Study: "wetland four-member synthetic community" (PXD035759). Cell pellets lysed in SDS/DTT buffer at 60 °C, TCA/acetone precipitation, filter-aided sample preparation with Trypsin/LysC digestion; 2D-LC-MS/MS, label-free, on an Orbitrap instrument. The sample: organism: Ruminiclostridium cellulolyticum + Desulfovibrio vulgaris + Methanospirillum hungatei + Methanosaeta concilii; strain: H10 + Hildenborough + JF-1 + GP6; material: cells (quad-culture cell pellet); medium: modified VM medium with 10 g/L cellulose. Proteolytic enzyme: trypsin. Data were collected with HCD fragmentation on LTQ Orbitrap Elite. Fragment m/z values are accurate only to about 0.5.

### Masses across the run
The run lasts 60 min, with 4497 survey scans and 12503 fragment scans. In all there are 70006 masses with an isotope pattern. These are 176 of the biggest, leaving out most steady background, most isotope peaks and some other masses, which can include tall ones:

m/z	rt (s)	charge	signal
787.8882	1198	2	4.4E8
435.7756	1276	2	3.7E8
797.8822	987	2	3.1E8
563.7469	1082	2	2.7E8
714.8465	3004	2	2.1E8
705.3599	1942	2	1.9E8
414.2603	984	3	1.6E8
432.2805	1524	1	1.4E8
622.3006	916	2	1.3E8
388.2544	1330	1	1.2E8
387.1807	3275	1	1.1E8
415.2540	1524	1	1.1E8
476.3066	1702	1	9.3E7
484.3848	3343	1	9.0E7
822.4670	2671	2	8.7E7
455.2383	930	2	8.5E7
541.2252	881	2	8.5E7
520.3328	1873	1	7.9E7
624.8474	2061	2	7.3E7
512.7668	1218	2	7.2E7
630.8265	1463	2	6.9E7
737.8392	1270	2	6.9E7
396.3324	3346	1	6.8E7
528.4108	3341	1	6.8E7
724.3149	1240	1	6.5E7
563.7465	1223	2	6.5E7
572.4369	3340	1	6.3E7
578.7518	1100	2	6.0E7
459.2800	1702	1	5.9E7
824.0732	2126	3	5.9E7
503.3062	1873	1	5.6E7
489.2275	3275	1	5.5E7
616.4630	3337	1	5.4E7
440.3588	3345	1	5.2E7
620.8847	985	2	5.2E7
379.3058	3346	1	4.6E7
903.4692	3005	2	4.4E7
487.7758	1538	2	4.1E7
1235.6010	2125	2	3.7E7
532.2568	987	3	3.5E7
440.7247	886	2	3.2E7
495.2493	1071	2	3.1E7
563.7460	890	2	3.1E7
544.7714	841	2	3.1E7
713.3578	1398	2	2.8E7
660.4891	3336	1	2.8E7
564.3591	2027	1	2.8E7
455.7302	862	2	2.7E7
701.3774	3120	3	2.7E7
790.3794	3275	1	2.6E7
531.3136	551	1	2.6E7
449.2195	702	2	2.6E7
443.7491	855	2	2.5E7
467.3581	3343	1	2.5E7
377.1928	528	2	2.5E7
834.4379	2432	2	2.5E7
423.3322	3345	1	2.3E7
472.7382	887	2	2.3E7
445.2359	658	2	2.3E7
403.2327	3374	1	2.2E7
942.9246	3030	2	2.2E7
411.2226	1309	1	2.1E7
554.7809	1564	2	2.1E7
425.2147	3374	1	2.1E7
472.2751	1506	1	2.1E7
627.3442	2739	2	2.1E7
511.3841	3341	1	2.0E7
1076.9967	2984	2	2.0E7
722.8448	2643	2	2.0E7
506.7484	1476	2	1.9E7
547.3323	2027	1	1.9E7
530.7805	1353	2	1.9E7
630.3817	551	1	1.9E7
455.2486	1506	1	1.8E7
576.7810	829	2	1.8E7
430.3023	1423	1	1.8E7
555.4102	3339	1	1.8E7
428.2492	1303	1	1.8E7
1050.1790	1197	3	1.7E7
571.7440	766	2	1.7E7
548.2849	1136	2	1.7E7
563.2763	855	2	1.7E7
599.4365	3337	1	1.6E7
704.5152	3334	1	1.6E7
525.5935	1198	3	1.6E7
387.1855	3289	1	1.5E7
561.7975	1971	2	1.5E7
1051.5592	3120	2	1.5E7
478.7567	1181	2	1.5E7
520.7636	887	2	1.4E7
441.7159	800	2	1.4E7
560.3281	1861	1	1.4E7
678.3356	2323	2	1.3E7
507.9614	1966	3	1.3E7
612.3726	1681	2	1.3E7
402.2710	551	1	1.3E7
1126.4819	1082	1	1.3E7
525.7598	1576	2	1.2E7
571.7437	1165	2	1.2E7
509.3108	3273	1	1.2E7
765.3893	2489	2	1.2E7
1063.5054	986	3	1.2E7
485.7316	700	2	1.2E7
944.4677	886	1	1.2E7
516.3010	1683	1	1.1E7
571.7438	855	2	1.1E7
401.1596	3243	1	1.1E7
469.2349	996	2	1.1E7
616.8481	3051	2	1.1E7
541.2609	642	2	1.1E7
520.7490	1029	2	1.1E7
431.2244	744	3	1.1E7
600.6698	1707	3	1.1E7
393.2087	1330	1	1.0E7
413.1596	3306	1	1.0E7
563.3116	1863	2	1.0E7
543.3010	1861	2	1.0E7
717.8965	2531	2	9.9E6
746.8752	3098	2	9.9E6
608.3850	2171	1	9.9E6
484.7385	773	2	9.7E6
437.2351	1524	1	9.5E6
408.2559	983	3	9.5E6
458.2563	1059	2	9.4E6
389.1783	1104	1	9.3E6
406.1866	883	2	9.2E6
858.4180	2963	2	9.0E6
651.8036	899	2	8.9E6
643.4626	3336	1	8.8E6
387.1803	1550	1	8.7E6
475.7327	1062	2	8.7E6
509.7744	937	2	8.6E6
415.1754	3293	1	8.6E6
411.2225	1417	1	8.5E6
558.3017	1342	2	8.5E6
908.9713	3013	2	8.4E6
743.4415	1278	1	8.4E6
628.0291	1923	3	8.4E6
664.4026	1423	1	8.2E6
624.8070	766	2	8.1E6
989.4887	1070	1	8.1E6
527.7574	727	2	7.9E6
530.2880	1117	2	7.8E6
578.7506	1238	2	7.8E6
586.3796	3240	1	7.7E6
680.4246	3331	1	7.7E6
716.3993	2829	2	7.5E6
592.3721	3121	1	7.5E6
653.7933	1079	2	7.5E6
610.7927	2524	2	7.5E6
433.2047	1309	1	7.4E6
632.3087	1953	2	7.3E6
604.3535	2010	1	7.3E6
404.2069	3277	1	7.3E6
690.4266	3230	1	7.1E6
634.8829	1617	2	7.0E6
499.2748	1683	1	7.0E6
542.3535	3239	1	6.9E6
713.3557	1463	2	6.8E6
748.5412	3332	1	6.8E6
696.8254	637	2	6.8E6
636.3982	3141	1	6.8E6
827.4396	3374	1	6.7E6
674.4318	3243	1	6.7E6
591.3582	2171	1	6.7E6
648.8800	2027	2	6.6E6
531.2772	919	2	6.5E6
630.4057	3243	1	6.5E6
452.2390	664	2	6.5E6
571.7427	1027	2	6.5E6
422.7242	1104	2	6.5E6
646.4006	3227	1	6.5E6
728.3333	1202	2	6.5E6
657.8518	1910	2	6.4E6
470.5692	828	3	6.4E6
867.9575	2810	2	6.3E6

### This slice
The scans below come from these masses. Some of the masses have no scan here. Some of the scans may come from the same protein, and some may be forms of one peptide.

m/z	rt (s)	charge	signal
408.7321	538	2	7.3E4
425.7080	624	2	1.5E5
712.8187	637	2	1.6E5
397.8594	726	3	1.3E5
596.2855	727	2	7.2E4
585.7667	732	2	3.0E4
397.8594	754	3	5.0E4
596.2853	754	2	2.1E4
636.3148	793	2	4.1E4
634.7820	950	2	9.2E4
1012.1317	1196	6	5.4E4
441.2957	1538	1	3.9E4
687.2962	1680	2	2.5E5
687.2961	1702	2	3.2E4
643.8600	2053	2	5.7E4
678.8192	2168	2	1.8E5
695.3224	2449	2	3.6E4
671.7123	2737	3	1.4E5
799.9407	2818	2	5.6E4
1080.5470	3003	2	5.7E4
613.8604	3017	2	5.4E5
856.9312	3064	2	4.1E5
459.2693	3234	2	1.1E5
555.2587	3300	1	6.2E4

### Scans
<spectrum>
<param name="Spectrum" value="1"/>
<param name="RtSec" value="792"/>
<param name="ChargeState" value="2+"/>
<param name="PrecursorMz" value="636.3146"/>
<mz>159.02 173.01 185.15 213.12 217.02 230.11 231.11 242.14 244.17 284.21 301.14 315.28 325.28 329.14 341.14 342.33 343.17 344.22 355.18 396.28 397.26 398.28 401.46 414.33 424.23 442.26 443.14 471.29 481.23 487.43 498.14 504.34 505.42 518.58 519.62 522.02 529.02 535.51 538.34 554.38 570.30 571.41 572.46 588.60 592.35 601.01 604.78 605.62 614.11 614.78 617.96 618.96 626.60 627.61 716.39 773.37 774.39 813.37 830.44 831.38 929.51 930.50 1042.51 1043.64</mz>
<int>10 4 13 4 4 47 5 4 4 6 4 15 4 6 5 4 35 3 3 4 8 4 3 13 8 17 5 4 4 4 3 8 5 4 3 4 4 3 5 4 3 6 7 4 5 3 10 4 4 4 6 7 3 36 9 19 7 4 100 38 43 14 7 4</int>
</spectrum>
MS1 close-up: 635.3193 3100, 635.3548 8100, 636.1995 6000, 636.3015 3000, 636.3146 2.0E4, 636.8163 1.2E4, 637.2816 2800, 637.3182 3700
Proposed peptide: TGALVGGPDQNDK [confident, 99%]
Fragment ions: 159.02 (b2) | 230.11 (b3) | 244.17 (y2-H2O) | 315.28 (a4) | 325.28 (b4-H2O) | 343.17 (b4) | 414.33 (a5) | 424.23 (b5-H2O) | 442.26 (b5) | 443.14 (b5 M+1) | 481.23 (b6-H2O) | 504.34 (y4) | 538.34 (b7-H2O) | 627.61 (precursor-H2O++) | 716.39 (y6) | 773.37 (y7) | 774.39 (y7 M+1) | 813.37 (y8-NH3) | 830.44 (y8) | 831.38 (y8 M+1) | 929.51 (y9) | 930.50 (y9 M+1) | 1042.51 (y10) | 1043.64 (y10 M+1)

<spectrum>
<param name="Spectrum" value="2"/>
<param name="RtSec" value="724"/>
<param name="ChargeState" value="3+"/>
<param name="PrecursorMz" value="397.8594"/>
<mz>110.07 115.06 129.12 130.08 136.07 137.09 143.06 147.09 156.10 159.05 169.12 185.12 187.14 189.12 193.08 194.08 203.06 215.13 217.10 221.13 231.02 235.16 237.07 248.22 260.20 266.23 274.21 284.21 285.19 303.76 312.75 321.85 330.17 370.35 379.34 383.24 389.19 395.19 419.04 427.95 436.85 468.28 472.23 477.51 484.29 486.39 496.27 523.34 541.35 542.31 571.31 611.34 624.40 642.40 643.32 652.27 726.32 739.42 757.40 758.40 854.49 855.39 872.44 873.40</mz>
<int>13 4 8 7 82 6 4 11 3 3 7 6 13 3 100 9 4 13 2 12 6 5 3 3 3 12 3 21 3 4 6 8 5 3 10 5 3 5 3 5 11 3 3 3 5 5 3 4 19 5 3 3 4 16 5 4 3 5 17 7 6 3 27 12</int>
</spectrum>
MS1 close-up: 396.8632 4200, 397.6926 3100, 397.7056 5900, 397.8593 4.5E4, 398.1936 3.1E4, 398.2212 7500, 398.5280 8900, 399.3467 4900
Proposed peptide: GYVDDTGTVHK [confident, 99%]
Fragment ions: 110.07 (imm H) | 129.12 (y1-H2O) | 136.07 (imm Y) | 147.09 (y1) | 193.08 (a2) | 215.13 (y6+++) | 221.13 (b2) | 266.23 (y2-H2O) | 284.21 (y2) | 321.85 (y6++) | 379.34 (y7++) | 383.24 (y3) | 436.85 (y8++) | 484.29 (y4) | 486.39 (y9++) | 541.35 (y5) | 542.31 (y5 M+1) | 624.40 (y6-H2O) | 642.40 (y6) | 643.32 (y6 M+1) | 739.42 (y7-H2O) | 757.40 (y7) | 758.40 (y7 M+1) | 872.44 (y8) | 873.40 (y8 M+1)

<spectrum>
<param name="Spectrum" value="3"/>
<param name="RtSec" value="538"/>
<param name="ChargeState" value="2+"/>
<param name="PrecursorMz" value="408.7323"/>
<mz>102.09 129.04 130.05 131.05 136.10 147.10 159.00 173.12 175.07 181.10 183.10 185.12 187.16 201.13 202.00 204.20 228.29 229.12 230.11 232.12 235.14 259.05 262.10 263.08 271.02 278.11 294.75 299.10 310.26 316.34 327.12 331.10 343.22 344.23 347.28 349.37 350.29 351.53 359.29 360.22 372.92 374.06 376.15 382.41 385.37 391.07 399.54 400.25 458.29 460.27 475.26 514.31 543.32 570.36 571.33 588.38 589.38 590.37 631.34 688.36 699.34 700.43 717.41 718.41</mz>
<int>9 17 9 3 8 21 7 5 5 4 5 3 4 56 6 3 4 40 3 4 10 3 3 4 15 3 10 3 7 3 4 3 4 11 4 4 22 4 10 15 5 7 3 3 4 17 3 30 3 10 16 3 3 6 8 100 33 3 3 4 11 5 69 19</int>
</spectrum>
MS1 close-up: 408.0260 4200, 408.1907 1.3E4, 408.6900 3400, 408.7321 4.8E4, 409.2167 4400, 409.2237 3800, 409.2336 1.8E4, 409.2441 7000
Proposed peptide: VELDRGK [confident, 99%]
Fragment ions: 129.04 (y1-H2O) | 147.10 (y1) | 187.16 (y2-NH3) | 201.13 (a2) | 204.20 (y2) | 229.12 (b2) | 294.75 (y5++) | 343.22 (y3-NH3) | 350.29 (y6-H2O++) | 359.29 (y6++) | 360.22 (y3) | 458.29 (y4-NH3) | 475.26 (y4) | 570.36 (y5-H2O) | 571.33 (y5-NH3) | 588.38 (y5) | 589.38 (y5 M+1) | 699.34 (y6-H2O) | 717.41 (y6) | 718.41 (y6 M+1)

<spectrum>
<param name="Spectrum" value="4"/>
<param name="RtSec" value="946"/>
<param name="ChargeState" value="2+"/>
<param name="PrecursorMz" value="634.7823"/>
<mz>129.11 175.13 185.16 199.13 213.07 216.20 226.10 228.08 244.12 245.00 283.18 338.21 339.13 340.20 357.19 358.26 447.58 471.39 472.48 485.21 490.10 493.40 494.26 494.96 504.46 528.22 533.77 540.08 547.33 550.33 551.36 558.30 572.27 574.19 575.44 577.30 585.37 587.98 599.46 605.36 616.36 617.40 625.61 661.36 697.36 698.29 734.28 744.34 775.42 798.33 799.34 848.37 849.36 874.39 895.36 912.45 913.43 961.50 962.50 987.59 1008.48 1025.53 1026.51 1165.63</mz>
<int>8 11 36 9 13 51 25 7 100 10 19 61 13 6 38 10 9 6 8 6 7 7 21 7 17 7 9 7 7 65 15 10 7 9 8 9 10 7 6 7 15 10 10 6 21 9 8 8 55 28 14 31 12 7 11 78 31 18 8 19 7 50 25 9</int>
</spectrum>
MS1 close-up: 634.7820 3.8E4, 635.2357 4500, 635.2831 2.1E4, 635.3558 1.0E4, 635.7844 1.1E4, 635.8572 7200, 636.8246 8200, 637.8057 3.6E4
Proposed peptide: NEINTM[+15.9949]PDYR [confident, 99%]
Fragment ions: 175.13 (y1) | 216.20 (a2) | 226.10 (b2-H2O) | 244.12 (b2) | 338.21 (y2) | 357.19 (b3) | 358.26 (b3 M+1) | 471.39 (b4) | 504.46 (y8-H2O++) | 550.33 (y4) | 551.36 (y4 M+1) | 572.27 (b5) | 697.36 (y5) | 698.29 (y5 M+1) | 798.33 (y6) | 895.36 (y7-NH3) | 912.45 (y7) | 913.43 (y7 M+1) | 1008.48 (y8-NH3) | 1025.53 (y8) | 1026.51 (y8 M+1)

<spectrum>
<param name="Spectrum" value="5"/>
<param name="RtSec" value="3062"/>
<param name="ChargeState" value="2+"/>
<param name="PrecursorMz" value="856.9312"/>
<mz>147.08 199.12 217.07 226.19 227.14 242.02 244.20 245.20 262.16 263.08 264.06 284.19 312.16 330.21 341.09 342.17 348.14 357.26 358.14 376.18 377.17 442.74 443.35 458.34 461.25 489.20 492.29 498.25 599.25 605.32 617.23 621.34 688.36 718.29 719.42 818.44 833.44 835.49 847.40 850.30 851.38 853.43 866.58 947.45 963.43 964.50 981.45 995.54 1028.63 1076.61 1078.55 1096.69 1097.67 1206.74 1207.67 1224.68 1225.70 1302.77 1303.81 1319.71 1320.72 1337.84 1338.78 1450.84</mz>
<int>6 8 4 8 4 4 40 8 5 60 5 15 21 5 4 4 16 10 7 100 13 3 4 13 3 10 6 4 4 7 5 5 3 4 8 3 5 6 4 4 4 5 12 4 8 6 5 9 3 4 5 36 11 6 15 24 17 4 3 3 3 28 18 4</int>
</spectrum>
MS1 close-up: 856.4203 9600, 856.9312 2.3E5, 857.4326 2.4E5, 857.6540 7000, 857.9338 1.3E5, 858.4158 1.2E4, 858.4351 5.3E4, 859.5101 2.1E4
Proposed peptide: M[+15.9949]DILQTEFNFTLPK [confident, 99%]
Fragment ions: 147.08 (y1) | 226.19 (y2-H2O) | 244.20 (y2) | 263.08 (b2) | 348.14 (a3) | 357.26 (y3) | 376.18 (b3) | 377.17 (b3 M+1) | 458.34 (y4) | 461.25 (a4) | 489.20 (b4) | 498.25 (y8++) | 599.25 (b5-H2O) | 605.32 (y5) | 617.23 (b5) | 718.29 (b6) | 719.42 (y6) | 847.40 (b7) | 866.58 (y7) | 995.54 (y8) | 1078.55 (y9-H2O) | 1096.69 (y9) | 1097.67 (y9 M+1) | 1206.74 (y10-H2O) | 1207.67 (y10-NH3) | 1224.68 (y10) | 1225.70 (y10 M+1) | 1319.71 (y11-H2O) | 1320.72 (y11-NH3) | 1337.84 (y11) | 1338.78 (y11 M+1) | 1450.84 (y12)

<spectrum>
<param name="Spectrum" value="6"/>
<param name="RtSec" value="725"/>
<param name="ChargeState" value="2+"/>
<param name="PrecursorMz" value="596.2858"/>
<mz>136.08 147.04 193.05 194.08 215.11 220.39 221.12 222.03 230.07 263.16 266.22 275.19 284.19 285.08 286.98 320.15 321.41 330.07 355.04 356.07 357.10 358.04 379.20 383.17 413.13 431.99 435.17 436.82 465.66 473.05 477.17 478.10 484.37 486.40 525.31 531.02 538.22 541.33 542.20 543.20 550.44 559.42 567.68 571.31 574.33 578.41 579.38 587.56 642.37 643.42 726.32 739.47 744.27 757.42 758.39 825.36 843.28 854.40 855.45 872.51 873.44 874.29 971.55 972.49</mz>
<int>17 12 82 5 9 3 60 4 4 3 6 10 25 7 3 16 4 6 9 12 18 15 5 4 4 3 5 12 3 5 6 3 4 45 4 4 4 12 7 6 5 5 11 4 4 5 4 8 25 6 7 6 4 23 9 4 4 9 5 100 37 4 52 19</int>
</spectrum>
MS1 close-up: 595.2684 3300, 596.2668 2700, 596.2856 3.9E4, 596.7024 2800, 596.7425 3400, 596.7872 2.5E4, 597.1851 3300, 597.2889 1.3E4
Same neutral mass as scan 2, at another charge and at about the same time. Recurring here: scan 2's y4, y5, y6, y7, y7++, y8, y8++ and y9++.
Proposed peptide: GYVDDTGTVHK [confident, 99%]
Fragment ions: 136.08 (imm Y) | 147.04 (y1) | 193.05 (a2) | 221.12 (b2) | 266.22 (y2-H2O) | 284.19 (y2) | 320.15 (b3) | 379.20 (y7++) | 383.17 (y3) | 435.17 (b4) | 436.82 (y8++) | 484.37 (y4) | 486.40 (y9++) | 541.33 (y5) | 567.68 (y10++) | 587.56 (precursor-H2O++) | 642.37 (y6) | 643.42 (y6 M+1) | 739.47 (y7-H2O) | 757.42 (y7) | 758.39 (y7 M+1) | 854.40 (y8-H2O) | 872.51 (y8) | 873.44 (y8 M+1) | 971.55 (y9) | 972.49 (y9 M+1)

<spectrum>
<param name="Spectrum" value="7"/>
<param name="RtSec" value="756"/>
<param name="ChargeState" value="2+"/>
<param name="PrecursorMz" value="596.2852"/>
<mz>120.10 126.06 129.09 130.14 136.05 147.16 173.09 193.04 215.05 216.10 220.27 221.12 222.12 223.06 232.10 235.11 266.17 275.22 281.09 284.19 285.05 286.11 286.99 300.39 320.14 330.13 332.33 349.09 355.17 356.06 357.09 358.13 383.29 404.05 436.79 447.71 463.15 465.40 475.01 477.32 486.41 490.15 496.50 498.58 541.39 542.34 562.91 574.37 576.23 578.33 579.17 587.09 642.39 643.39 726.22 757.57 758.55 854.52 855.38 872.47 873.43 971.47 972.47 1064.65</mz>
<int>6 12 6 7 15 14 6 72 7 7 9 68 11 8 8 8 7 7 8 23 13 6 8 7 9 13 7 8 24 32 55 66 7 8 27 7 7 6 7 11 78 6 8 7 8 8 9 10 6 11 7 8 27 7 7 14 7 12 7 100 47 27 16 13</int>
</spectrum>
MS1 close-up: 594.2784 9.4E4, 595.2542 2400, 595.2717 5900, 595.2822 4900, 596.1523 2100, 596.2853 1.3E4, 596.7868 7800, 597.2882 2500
Same neutral mass as scan 2, in a different charge state. The peaks in common include that scan's y2, y3, y5, y6, y7, y8, y8++ and y9++.
Proposed peptide: GYVDDTGTVHK [confident, 99%]
Fragment ions: 129.09 (y1-H2O) | 130.14 (y1-NH3) | 136.05 (imm Y) | 147.16 (y1) | 193.04 (a2) | 221.12 (b2) | 266.17 (y2-H2O) | 284.19 (y2) | 320.14 (b3) | 383.29 (y3) | 436.79 (y8++) | 477.32 (y9-H2O++) | 486.41 (y9++) | 541.39 (y5) | 642.39 (y6) | 643.39 (y6 M+1) | 757.57 (y7) | 758.55 (y7 M+1) | 854.52 (y8-H2O) | 872.47 (y8) | 873.43 (y8 M+1) | 971.47 (y9) | 972.47 (y9 M+1)

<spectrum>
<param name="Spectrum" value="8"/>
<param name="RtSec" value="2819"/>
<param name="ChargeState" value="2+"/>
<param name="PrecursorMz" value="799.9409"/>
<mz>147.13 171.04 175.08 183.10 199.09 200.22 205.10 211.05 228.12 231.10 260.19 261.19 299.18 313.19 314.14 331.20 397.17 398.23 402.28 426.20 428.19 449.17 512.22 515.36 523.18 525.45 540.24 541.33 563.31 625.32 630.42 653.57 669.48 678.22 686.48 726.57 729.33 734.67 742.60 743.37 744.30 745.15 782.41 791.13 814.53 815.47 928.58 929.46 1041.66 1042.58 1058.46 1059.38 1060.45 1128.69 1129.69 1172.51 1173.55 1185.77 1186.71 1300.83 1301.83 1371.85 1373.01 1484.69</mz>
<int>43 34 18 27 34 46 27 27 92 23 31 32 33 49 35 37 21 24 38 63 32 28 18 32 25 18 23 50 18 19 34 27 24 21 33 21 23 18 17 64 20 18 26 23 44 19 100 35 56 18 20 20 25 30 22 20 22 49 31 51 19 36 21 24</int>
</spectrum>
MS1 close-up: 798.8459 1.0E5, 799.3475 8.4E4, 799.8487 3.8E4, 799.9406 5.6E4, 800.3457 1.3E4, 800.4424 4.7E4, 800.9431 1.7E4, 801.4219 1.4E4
Proposed peptide: unassigned

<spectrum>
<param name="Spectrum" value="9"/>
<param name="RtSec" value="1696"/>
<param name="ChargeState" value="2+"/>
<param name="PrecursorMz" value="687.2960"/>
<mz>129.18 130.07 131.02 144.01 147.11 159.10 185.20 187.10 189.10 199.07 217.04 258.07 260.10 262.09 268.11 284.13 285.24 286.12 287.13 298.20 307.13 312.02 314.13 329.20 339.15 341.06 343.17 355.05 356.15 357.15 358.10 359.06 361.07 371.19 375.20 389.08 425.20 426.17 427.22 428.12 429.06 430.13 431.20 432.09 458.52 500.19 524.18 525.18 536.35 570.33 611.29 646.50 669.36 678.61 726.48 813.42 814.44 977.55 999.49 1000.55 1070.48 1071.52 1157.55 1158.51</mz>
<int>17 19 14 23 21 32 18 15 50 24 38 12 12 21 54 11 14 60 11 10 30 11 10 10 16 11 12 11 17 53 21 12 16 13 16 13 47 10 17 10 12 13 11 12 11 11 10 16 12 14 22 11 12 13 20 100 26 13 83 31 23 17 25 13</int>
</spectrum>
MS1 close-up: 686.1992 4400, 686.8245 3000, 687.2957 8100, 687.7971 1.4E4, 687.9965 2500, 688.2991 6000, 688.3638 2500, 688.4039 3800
Proposed peptide: DTSAWSDSVYDK [confident, 99%]
Fragment ions: 129.18 (y1-H2O) | 130.07 (y1-NH3) | 147.11 (y1) | 159.10 (imm W) | 189.10 (a2) | 199.07 (b2-H2O) | 217.04 (b2) | 262.09 (y2) | 286.12 (b3-H2O) | 357.15 (b4-H2O) | 375.20 (b4) | 425.20 (y3) | 426.17 (y3 M+1) | 500.19 (y8++) | 524.18 (y4) | 611.29 (y5) | 813.42 (y7) | 814.44 (y7 M+1) | 999.49 (y8) | 1000.55 (y8 M+1) | 1070.48 (y9) | 1071.52 (y9 M+1) | 1157.55 (y10) | 1158.51 (y10 M+1)

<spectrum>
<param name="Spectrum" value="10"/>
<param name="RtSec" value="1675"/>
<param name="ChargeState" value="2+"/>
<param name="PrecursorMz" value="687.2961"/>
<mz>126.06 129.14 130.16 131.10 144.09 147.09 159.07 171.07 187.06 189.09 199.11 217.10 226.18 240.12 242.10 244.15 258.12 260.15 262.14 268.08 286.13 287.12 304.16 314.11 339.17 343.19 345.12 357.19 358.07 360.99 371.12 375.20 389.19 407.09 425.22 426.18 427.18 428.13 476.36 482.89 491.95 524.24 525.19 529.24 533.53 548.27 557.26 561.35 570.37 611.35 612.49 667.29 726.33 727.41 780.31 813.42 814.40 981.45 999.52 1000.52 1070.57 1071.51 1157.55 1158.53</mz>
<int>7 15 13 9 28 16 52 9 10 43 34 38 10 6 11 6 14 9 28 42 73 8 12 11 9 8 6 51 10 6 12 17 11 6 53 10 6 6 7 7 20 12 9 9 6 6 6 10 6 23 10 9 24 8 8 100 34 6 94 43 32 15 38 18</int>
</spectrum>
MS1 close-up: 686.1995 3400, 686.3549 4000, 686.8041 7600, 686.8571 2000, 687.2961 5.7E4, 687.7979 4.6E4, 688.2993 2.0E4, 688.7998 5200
The same precursor as scan 9 and at about the same time. Shared peaks include that scan's y2, y3, y4, y5, y7, y8, y9 and y10.
Proposed peptide: DTSAWSDSVYDK [confident, 99%]
Fragment ions: 129.14 (y1-H2O) | 147.09 (y1) | 159.07 (imm W) | 189.09 (a2) | 199.11 (b2-H2O) | 217.10 (b2) | 244.15 (y2-H2O) | 262.14 (y2) | 286.13 (b3-H2O) | 304.16 (b3) | 357.19 (b4-H2O) | 358.07 (b4-H2O M+1) | 375.20 (b4) | 425.22 (y3) | 426.18 (y3 M+1) | 524.24 (y4) | 561.35 (b5) | 570.37 (y10-H2O++) | 611.35 (y5) | 612.49 (y5 M+1) | 726.33 (y6) | 727.41 (y6 M+1) | 813.42 (y7) | 814.40 (y7 M+1) | 981.45 (y8-H2O) | 999.52 (y8) | 1000.52 (y8 M+1) | 1070.57 (y9) | 1071.51 (y9 M+1) | 1157.55 (y10) | 1158.53 (y10 M+1)

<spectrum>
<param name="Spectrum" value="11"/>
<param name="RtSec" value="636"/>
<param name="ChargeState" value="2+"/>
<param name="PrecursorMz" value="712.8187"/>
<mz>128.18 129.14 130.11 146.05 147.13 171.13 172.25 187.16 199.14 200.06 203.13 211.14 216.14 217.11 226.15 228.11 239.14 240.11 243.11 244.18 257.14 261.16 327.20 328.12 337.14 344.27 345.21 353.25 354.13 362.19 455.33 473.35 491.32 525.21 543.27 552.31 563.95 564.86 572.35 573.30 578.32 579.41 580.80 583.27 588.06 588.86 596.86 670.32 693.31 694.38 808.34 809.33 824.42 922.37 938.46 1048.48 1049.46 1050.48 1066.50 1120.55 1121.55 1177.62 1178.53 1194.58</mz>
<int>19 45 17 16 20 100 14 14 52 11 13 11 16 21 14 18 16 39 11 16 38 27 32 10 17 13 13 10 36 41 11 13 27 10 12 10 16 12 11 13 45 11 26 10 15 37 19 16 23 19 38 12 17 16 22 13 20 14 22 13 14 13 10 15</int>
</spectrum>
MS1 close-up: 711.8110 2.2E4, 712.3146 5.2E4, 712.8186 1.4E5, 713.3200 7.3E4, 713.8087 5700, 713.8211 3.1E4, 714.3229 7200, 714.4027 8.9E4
Proposed peptide: no confident match

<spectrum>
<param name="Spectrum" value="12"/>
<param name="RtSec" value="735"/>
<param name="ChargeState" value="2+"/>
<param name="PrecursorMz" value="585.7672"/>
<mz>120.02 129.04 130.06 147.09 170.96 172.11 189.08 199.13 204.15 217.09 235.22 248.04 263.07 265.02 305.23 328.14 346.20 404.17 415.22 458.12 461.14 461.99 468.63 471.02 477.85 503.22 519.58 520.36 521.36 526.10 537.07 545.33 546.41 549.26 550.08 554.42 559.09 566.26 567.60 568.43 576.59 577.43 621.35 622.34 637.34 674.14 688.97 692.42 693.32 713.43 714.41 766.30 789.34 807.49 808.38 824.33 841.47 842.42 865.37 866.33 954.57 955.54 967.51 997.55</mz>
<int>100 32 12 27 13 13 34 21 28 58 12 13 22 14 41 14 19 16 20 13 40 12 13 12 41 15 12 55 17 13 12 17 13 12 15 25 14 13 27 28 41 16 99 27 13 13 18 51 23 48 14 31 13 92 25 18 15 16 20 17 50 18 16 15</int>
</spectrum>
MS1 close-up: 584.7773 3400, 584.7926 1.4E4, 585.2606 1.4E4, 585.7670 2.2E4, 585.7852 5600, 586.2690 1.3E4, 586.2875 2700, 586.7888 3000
Proposed peptide: ESFDATGNTTK [confident, 99%]
Fragment ions: 120.02 (imm F) | 147.09 (y1) | 189.08 (a2) | 199.13 (b2-H2O) | 217.09 (b2) | 346.20 (b3-H2O) | 461.14 (b4-H2O) | 461.99 (b4-H2O M+1) | 477.85 (y9++) | 520.36 (y5) | 521.36 (y5 M+1) | 576.59 (precursor-H2O++) | 621.35 (y6) | 622.34 (y6 M+1) | 692.42 (y7) | 693.32 (y7 M+1) | 807.49 (y8) | 808.38 (y8 M+1) | 954.57 (y9) | 955.54 (y9 M+1)

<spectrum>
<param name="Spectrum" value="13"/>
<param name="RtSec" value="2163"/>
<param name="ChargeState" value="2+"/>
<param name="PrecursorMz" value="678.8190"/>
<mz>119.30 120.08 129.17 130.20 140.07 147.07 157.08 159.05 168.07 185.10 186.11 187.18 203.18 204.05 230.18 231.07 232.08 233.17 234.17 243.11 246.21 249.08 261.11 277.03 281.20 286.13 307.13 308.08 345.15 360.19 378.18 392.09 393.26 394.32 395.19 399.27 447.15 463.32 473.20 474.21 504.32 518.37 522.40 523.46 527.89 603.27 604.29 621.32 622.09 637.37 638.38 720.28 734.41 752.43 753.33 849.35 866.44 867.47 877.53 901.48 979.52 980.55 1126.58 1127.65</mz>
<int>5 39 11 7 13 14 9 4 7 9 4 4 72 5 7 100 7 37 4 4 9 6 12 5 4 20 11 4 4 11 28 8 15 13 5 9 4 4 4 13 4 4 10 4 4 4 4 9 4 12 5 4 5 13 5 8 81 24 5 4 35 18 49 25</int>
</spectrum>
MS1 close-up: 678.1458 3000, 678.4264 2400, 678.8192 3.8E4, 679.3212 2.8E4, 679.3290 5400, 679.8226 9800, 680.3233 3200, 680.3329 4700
Proposed peptide: TEFINDDEFVK [confident, 99%]
Fragment ions: 120.08 (imm F) | 129.17 (y1-H2O) | 147.07 (y1) | 203.18 (a2) | 231.07 (b2) | 246.21 (y2) | 360.19 (b3-H2O) | 378.18 (b3) | 393.26 (y3) | 463.32 (a4) | 473.20 (b4-H2O) | 504.32 (y4-H2O) | 522.40 (y4) | 523.46 (y4 M+1) | 637.37 (y5) | 638.38 (y5 M+1) | 720.28 (b6) | 734.41 (y6-H2O) | 752.43 (y6) | 753.33 (y6 M+1) | 849.35 (y7-NH3) | 866.44 (y7) | 867.47 (y7 M+1) | 979.52 (y8) | 980.55 (y8 M+1) | 1126.58 (y9) | 1127.65 (y9 M+1)

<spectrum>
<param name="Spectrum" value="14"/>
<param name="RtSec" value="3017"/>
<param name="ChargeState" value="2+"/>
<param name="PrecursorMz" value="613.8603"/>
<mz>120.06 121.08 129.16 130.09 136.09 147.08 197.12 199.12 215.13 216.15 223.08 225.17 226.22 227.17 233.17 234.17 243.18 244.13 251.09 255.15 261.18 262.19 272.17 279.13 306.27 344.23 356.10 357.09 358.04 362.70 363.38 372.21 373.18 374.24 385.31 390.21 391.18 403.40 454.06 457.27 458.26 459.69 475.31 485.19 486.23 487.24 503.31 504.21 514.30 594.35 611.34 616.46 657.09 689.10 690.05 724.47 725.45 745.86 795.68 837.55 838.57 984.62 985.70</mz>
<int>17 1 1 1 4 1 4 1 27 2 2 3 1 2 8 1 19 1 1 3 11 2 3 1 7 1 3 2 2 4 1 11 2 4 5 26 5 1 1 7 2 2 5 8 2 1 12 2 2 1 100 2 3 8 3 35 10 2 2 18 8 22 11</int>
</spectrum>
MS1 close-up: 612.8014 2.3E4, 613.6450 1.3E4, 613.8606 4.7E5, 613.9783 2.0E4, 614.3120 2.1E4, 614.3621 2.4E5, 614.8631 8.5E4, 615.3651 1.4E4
Proposed peptide: EIFIIPEIPR [confident, 99%]
Fragment ions: 120.06 (imm F) | 215.13 (a2) | 225.17 (b2-H2O) | 243.18 (b2) | 255.15 (y2-NH3) | 272.17 (y2) | 306.27 (y5++) | 362.70 (y6++) | 372.21 (b3-H2O) | 385.31 (y3) | 390.21 (b3) | 391.18 (b3 M+1) | 475.31 (a4) | 485.19 (b4-H2O) | 486.23 (b4-H2O M+1) | 503.31 (b4) | 504.21 (b4 M+1) | 514.30 (y4) | 611.34 (y5) | 724.47 (y6) | 725.45 (y6 M+1) | 837.55 (y7) | 838.57 (y7 M+1) | 984.62 (y8) | 985.70 (y8 M+1)

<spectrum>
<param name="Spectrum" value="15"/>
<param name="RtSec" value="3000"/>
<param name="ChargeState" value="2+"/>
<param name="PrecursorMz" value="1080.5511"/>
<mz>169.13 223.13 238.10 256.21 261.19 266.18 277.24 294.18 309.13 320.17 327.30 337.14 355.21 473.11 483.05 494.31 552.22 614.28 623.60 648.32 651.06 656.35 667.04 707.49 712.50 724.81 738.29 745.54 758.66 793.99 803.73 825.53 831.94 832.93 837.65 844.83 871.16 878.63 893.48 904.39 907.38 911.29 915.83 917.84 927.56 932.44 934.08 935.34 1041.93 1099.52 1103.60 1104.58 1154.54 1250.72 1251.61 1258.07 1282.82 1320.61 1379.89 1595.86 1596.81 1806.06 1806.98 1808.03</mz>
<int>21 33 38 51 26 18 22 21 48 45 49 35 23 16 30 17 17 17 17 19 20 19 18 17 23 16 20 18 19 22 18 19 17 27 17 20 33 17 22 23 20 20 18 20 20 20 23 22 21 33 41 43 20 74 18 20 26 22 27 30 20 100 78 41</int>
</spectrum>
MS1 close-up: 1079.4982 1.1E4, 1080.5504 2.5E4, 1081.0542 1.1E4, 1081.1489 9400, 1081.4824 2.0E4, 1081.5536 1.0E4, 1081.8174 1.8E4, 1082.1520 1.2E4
Proposed peptide: PASVPISEEFPLSVTNPYGR [confident, 99%]
Fragment ions: 169.13 (b2) | 238.10 (b3-H2O) | 256.21 (b3) | 327.30 (a4) | 337.14 (b4-H2O) | 355.21 (b4) | 552.22 (y10++) | 707.49 (y6) | 893.48 (y8) | 1103.60 (y10) | 1154.54 (b11) | 1250.72 (y11) | 1251.61 (y11 M+1) | 1379.89 (y12) | 1595.86 (y14) | 1596.81 (y14 M+1) | 1806.06 (y16) | 1806.98 (y16 M+1)

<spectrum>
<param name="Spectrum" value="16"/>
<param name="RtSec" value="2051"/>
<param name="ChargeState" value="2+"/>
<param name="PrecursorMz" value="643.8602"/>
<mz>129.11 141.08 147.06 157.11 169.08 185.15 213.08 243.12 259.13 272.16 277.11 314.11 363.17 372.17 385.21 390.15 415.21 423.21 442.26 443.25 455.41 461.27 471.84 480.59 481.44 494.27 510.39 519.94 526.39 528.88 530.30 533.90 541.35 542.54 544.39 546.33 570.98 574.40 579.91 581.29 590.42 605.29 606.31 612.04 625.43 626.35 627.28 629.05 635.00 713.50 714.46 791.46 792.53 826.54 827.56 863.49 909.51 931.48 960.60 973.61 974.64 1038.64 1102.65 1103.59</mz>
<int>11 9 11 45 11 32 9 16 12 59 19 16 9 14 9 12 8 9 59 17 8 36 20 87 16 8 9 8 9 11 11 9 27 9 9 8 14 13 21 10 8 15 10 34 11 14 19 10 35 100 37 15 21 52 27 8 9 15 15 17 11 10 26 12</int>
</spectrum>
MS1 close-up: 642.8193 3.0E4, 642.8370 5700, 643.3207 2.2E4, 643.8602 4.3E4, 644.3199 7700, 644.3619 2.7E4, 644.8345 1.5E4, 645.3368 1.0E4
Proposed peptide: AIEM[+15.9949]IATVGIPR [confident, 99%]
Fragment ions: 157.11 (a2 or y1-H2O) | 185.15 (b2) | 272.16 (y2) | 314.11 (b3) | 385.21 (y3) | 442.26 (y4) | 461.27 (b4) | 541.35 (y5) | 542.54 (y5 M+1) | 546.33 (a5) | 574.40 (b5) | 625.43 (y6-NH3) | 627.28 (b6-H2O) | 635.00 (precursor-H2O++) | 713.50 (y7) | 714.46 (y7 M+1) | 826.54 (y8) | 827.56 (y8 M+1) | 973.61 (y9) | 974.64 (y9 M+1) | 1102.65 (y10) | 1103.59 (y10 M+1)

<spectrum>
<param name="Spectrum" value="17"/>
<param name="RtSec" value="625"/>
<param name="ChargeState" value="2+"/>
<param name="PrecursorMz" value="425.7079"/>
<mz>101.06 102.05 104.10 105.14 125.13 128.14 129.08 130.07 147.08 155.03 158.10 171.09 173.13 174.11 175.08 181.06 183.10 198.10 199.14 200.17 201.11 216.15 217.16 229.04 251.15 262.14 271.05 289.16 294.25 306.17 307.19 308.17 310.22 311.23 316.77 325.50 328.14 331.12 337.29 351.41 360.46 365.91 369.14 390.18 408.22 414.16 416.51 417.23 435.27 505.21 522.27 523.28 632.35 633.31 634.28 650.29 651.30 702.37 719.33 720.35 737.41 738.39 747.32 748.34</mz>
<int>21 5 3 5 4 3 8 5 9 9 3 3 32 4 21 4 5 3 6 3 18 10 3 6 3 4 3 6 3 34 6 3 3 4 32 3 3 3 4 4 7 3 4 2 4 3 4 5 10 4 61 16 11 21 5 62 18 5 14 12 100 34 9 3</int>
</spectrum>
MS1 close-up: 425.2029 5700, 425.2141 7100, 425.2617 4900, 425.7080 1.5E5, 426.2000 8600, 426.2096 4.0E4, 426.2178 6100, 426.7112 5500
Proposed peptide: LSQSEMR [confident, 99%]
Fragment ions: 104.10 (imm M) | 158.10 (y1-NH3) | 173.13 (a2) | 175.08 (y1) | 183.10 (b2-H2O) | 201.11 (b2) | 289.16 (y2-NH3) | 306.17 (y2) | 311.23 (b3-H2O) | 316.77 (y5-H2O++) | 435.27 (y3) | 505.21 (y4-NH3) | 522.27 (y4) | 523.28 (y4 M+1) | 632.35 (y5-H2O) | 633.31 (y5-NH3) | 634.28 (y5-NH3 M+1) | 650.29 (y5) | 651.30 (y5 M+1) | 719.33 (y6-H2O) | 737.41 (y6) | 738.39 (y6 M+1)

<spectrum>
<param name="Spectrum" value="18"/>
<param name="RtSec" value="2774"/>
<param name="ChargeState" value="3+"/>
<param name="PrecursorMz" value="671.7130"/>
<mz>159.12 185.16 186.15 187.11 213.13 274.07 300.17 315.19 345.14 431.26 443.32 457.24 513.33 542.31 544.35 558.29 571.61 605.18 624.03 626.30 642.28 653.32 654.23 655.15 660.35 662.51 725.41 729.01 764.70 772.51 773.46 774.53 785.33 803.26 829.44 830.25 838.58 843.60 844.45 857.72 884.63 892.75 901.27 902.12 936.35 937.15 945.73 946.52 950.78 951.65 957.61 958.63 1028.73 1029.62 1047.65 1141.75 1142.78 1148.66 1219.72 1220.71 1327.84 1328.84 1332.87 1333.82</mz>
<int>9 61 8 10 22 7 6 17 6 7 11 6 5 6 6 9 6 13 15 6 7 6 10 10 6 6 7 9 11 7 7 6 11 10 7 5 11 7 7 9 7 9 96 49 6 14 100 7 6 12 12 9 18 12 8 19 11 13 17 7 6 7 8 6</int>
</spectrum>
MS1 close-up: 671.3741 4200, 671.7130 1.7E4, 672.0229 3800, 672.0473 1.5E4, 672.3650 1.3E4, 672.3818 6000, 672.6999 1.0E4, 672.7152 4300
Proposed peptide: LVSGEAESVLANAVEIKGVK [confident, 99%]
Fragment ions: 185.16 (a2) | 213.13 (b2) | 300.17 (b3) | 431.26 (y4) | 443.32 (y13+++) | 544.35 (y5) | 571.61 (y11++) | 729.01 (y14++) | 764.70 (y15++) | 772.51 (y7) | 773.46 (b8) | 843.60 (y8) | 844.45 (a9) | 857.72 (y17++) | 884.63 (b18++) | 901.27 (y18++) | 950.78 (y19++) | 957.61 (y9) | 958.63 (y9 M+1) | 1028.73 (y10) | 1029.62 (y10 M+1) | 1141.75 (y11) | 1142.78 (y11 M+1) | 1327.84 (y13)

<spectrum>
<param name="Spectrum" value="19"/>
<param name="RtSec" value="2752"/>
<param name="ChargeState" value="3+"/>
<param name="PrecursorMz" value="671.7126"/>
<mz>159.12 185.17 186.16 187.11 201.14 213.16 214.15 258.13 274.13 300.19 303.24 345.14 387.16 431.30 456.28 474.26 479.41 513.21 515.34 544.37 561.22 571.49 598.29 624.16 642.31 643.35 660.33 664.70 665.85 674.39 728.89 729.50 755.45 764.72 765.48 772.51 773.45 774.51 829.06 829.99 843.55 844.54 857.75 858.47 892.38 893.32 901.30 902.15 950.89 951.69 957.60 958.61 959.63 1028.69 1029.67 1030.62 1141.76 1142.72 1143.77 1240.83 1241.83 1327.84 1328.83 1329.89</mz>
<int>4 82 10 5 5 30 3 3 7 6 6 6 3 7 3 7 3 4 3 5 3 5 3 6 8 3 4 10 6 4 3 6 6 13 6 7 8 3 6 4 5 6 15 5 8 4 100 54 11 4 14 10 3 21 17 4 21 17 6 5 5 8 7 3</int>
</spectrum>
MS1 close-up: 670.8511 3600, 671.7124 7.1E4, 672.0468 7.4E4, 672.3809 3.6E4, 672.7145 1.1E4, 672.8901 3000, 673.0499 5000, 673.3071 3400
The same precursor as scan 18 and at about the same time. The peaks in common include that scan's y11, y11++, y13, y14++, y15++, y17++, y18++ and y19++.
Proposed peptide: LVSGEAESVLANAVEIKGVK [confident, 99%]
Fragment ions: 185.17 (a2) | 213.16 (b2) | 300.19 (b3) | 303.24 (y3) | 431.30 (y4) | 479.41 (y9++) | 544.37 (y5) | 571.49 (y11++) | 664.70 (y13++) | 728.89 (y14++) | 764.72 (y15++) | 772.51 (y7) | 773.45 (b8) | 774.51 (b8 M+1) | 829.06 (y16++) | 843.55 (y8) | 857.75 (y17++) | 901.30 (y18++) | 950.89 (y19++) | 957.60 (y9) | 958.61 (y9 M+1) | 1028.69 (y10) | 1029.67 (y10 M+1) | 1141.76 (y11) | 1142.72 (y11 M+1) | 1240.83 (y12) | 1327.84 (y13) | 1328.83 (y13 M+1)

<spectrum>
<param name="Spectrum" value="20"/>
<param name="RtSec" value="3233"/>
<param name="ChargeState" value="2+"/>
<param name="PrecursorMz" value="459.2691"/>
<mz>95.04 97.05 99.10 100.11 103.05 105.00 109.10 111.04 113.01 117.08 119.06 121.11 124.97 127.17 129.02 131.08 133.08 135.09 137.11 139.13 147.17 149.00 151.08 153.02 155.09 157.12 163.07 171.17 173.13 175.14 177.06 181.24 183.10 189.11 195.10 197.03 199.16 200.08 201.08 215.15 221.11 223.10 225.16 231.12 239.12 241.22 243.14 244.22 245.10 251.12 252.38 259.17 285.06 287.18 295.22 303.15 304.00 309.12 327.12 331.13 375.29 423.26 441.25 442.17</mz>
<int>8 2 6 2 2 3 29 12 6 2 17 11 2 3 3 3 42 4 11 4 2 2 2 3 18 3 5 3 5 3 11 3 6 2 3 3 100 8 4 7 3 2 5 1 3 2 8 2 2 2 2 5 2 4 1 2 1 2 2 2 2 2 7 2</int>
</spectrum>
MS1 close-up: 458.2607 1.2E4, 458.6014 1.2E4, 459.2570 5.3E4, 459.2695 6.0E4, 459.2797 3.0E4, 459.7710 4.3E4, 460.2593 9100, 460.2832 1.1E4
Proposed peptide: none found

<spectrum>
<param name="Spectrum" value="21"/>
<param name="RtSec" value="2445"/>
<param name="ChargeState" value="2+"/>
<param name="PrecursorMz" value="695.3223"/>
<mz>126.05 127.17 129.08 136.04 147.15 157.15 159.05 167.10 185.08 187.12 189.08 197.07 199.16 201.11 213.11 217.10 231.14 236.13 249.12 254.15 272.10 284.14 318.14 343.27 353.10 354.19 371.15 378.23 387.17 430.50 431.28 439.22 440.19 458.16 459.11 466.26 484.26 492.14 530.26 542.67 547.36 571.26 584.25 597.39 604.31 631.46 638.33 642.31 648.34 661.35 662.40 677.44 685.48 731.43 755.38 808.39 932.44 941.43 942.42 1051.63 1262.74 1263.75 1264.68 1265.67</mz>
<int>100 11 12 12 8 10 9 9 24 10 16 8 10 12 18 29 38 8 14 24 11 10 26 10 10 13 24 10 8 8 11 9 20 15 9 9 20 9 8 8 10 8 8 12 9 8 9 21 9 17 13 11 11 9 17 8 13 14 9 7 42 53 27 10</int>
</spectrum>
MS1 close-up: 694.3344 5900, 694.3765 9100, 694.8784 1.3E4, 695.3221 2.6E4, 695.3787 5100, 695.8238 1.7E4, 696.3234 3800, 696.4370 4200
Proposed peptide: ADPSSPASDILSET [confident, 99%]
Fragment ions: 159.05 (a2) | 187.12 (b2) | 231.14 (y2-H2O) | 249.12 (y2) | 284.14 (b3) | 318.14 (y3-H2O) | 353.10 (b4-H2O) | 371.15 (b4) | 440.19 (b5-H2O) | 458.16 (b5) | 677.44 (y6) | 932.44 (y9) | 941.43 (b10) | 942.42 (b10 M+1)

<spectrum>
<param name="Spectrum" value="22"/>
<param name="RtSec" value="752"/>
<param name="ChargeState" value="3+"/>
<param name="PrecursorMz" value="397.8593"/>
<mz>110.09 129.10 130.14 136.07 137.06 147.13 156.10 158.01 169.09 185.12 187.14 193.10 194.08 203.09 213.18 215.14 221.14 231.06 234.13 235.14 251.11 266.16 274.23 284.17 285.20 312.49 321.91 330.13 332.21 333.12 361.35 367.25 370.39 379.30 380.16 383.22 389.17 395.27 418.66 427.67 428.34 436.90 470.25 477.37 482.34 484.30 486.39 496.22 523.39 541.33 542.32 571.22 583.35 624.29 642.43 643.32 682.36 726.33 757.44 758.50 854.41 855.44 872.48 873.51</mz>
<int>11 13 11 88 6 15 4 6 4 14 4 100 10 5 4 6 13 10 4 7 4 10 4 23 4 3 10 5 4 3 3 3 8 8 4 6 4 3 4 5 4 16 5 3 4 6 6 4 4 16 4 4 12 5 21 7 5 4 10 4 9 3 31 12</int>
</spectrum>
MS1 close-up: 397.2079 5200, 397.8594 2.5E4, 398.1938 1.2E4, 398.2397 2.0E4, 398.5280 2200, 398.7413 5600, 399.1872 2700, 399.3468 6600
Same neutral mass as scan 7, at another charge and at about the same time. Recurring here: scan 7's y2, y3, y5, y6, y7, y8, y8++ and y9++.
Proposed peptide: GYVDDTGTVHK [confident, 99%]
Fragment ions: 110.09 (imm H) | 129.10 (y1-H2O) | 136.07 (imm Y) | 147.13 (y1) | 193.10 (a2) | 203.09 (b2-H2O) | 221.14 (b2) | 266.16 (y2-H2O) | 284.17 (y2) | 321.91 (y6++) | 379.30 (y7++) | 383.22 (y3) | 436.90 (y8++) | 484.30 (y4) | 486.39 (y9++) | 541.33 (y5) | 542.32 (y5 M+1) | 642.43 (y6) | 643.32 (y6 M+1) | 757.44 (y7) | 758.50 (y7 M+1) | 854.41 (y8-H2O) | 872.48 (y8) | 873.51 (y8 M+1)

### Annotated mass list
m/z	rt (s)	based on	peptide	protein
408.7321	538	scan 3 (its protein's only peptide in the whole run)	VELDRGK	LysM domain-containing protein (B8I233) (rests on one peptide)
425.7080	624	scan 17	LSQSEMR	Oligopeptide/dipeptide ABC transporter, ATPase subunit (B8I2X3)
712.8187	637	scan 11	no label	-
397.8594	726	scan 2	GYVDDTGTVHK	Secreted protein (B8I229)
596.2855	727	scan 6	GYVDDTGTVHK	Secreted protein (B8I229)
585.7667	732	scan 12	ESFDATGNTTK	Glucanase (B8I7V9)
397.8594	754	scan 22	GYVDDTGTVHK	Secreted protein (B8I229)
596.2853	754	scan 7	GYVDDTGTVHK	Secreted protein (B8I229)
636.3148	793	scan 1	TGALVGGPDQNDK	Glucanase (B8I7V9)
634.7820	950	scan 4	NEINTM[+15.9949]PDYR	non-specific serine/threonine protein kinase (B8I261)
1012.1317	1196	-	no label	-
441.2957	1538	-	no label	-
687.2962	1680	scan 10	DTSAWSDSVYDK	alaS
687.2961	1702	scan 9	DTSAWSDSVYDK	alaS
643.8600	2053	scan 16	AIEM[+15.9949]IATVGIPR	Oligopeptide/dipeptide ABC transporter, ATPase subunit (B8I2X3)
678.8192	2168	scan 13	TEFINDDEFVK	non-specific serine/threonine protein kinase (B8I261)
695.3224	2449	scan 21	ADPSSPASDILSET	Glucanase (B8I7V9)
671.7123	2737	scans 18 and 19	LVSGEAESVLANAVEIKGVK	alaS
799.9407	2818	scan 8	no label	-
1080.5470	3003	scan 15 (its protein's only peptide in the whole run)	PASVPISEEFPLSVTNPYGR	UDP-glucose 4-epimerase (B8I5T5) (rests on one peptide)
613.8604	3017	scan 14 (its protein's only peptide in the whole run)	EIFIIPEIPR	AMP-dependent synthetase and ligase (B8I679) (rests on one peptide)
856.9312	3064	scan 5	M[+15.9949]DILQTEFNFTLPK	Secreted protein (B8I229)
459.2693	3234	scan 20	no label	-
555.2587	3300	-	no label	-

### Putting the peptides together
- Scans 1, 12 and 21: 3 peptides of Glucanase (Ccel_0737, B8I7V9). These scans cover residues 113-123, 175-188 and 416-428 of its 526 residues.
- Scans 2, 5, 6, 7 and 22: 2 peptides of Secreted protein (Ccel_1503, B8I229). These scans cover residues 30-54 of its 151 residues.
- Scans 4 and 13: 2 peptides of non-specific serine/threonine protein kinase (Ccel_1535, B8I261). These scans cover residues 43-53 and 359-368 of its 627 residues.
- Scans 9, 10, 18 and 19: 2 peptides of Alanine--tRNA ligase (alaS, B8I408). These scans cover residues 439-450 and 755-774 of its 879 residues.
- Scans 16 and 17: 2 peptides of Oligopeptide/dipeptide ABC transporter, ATPase subunit (Ccel_1765, B8I2X3). These scans cover residues 80-86 and 133-144 of its 325 residues.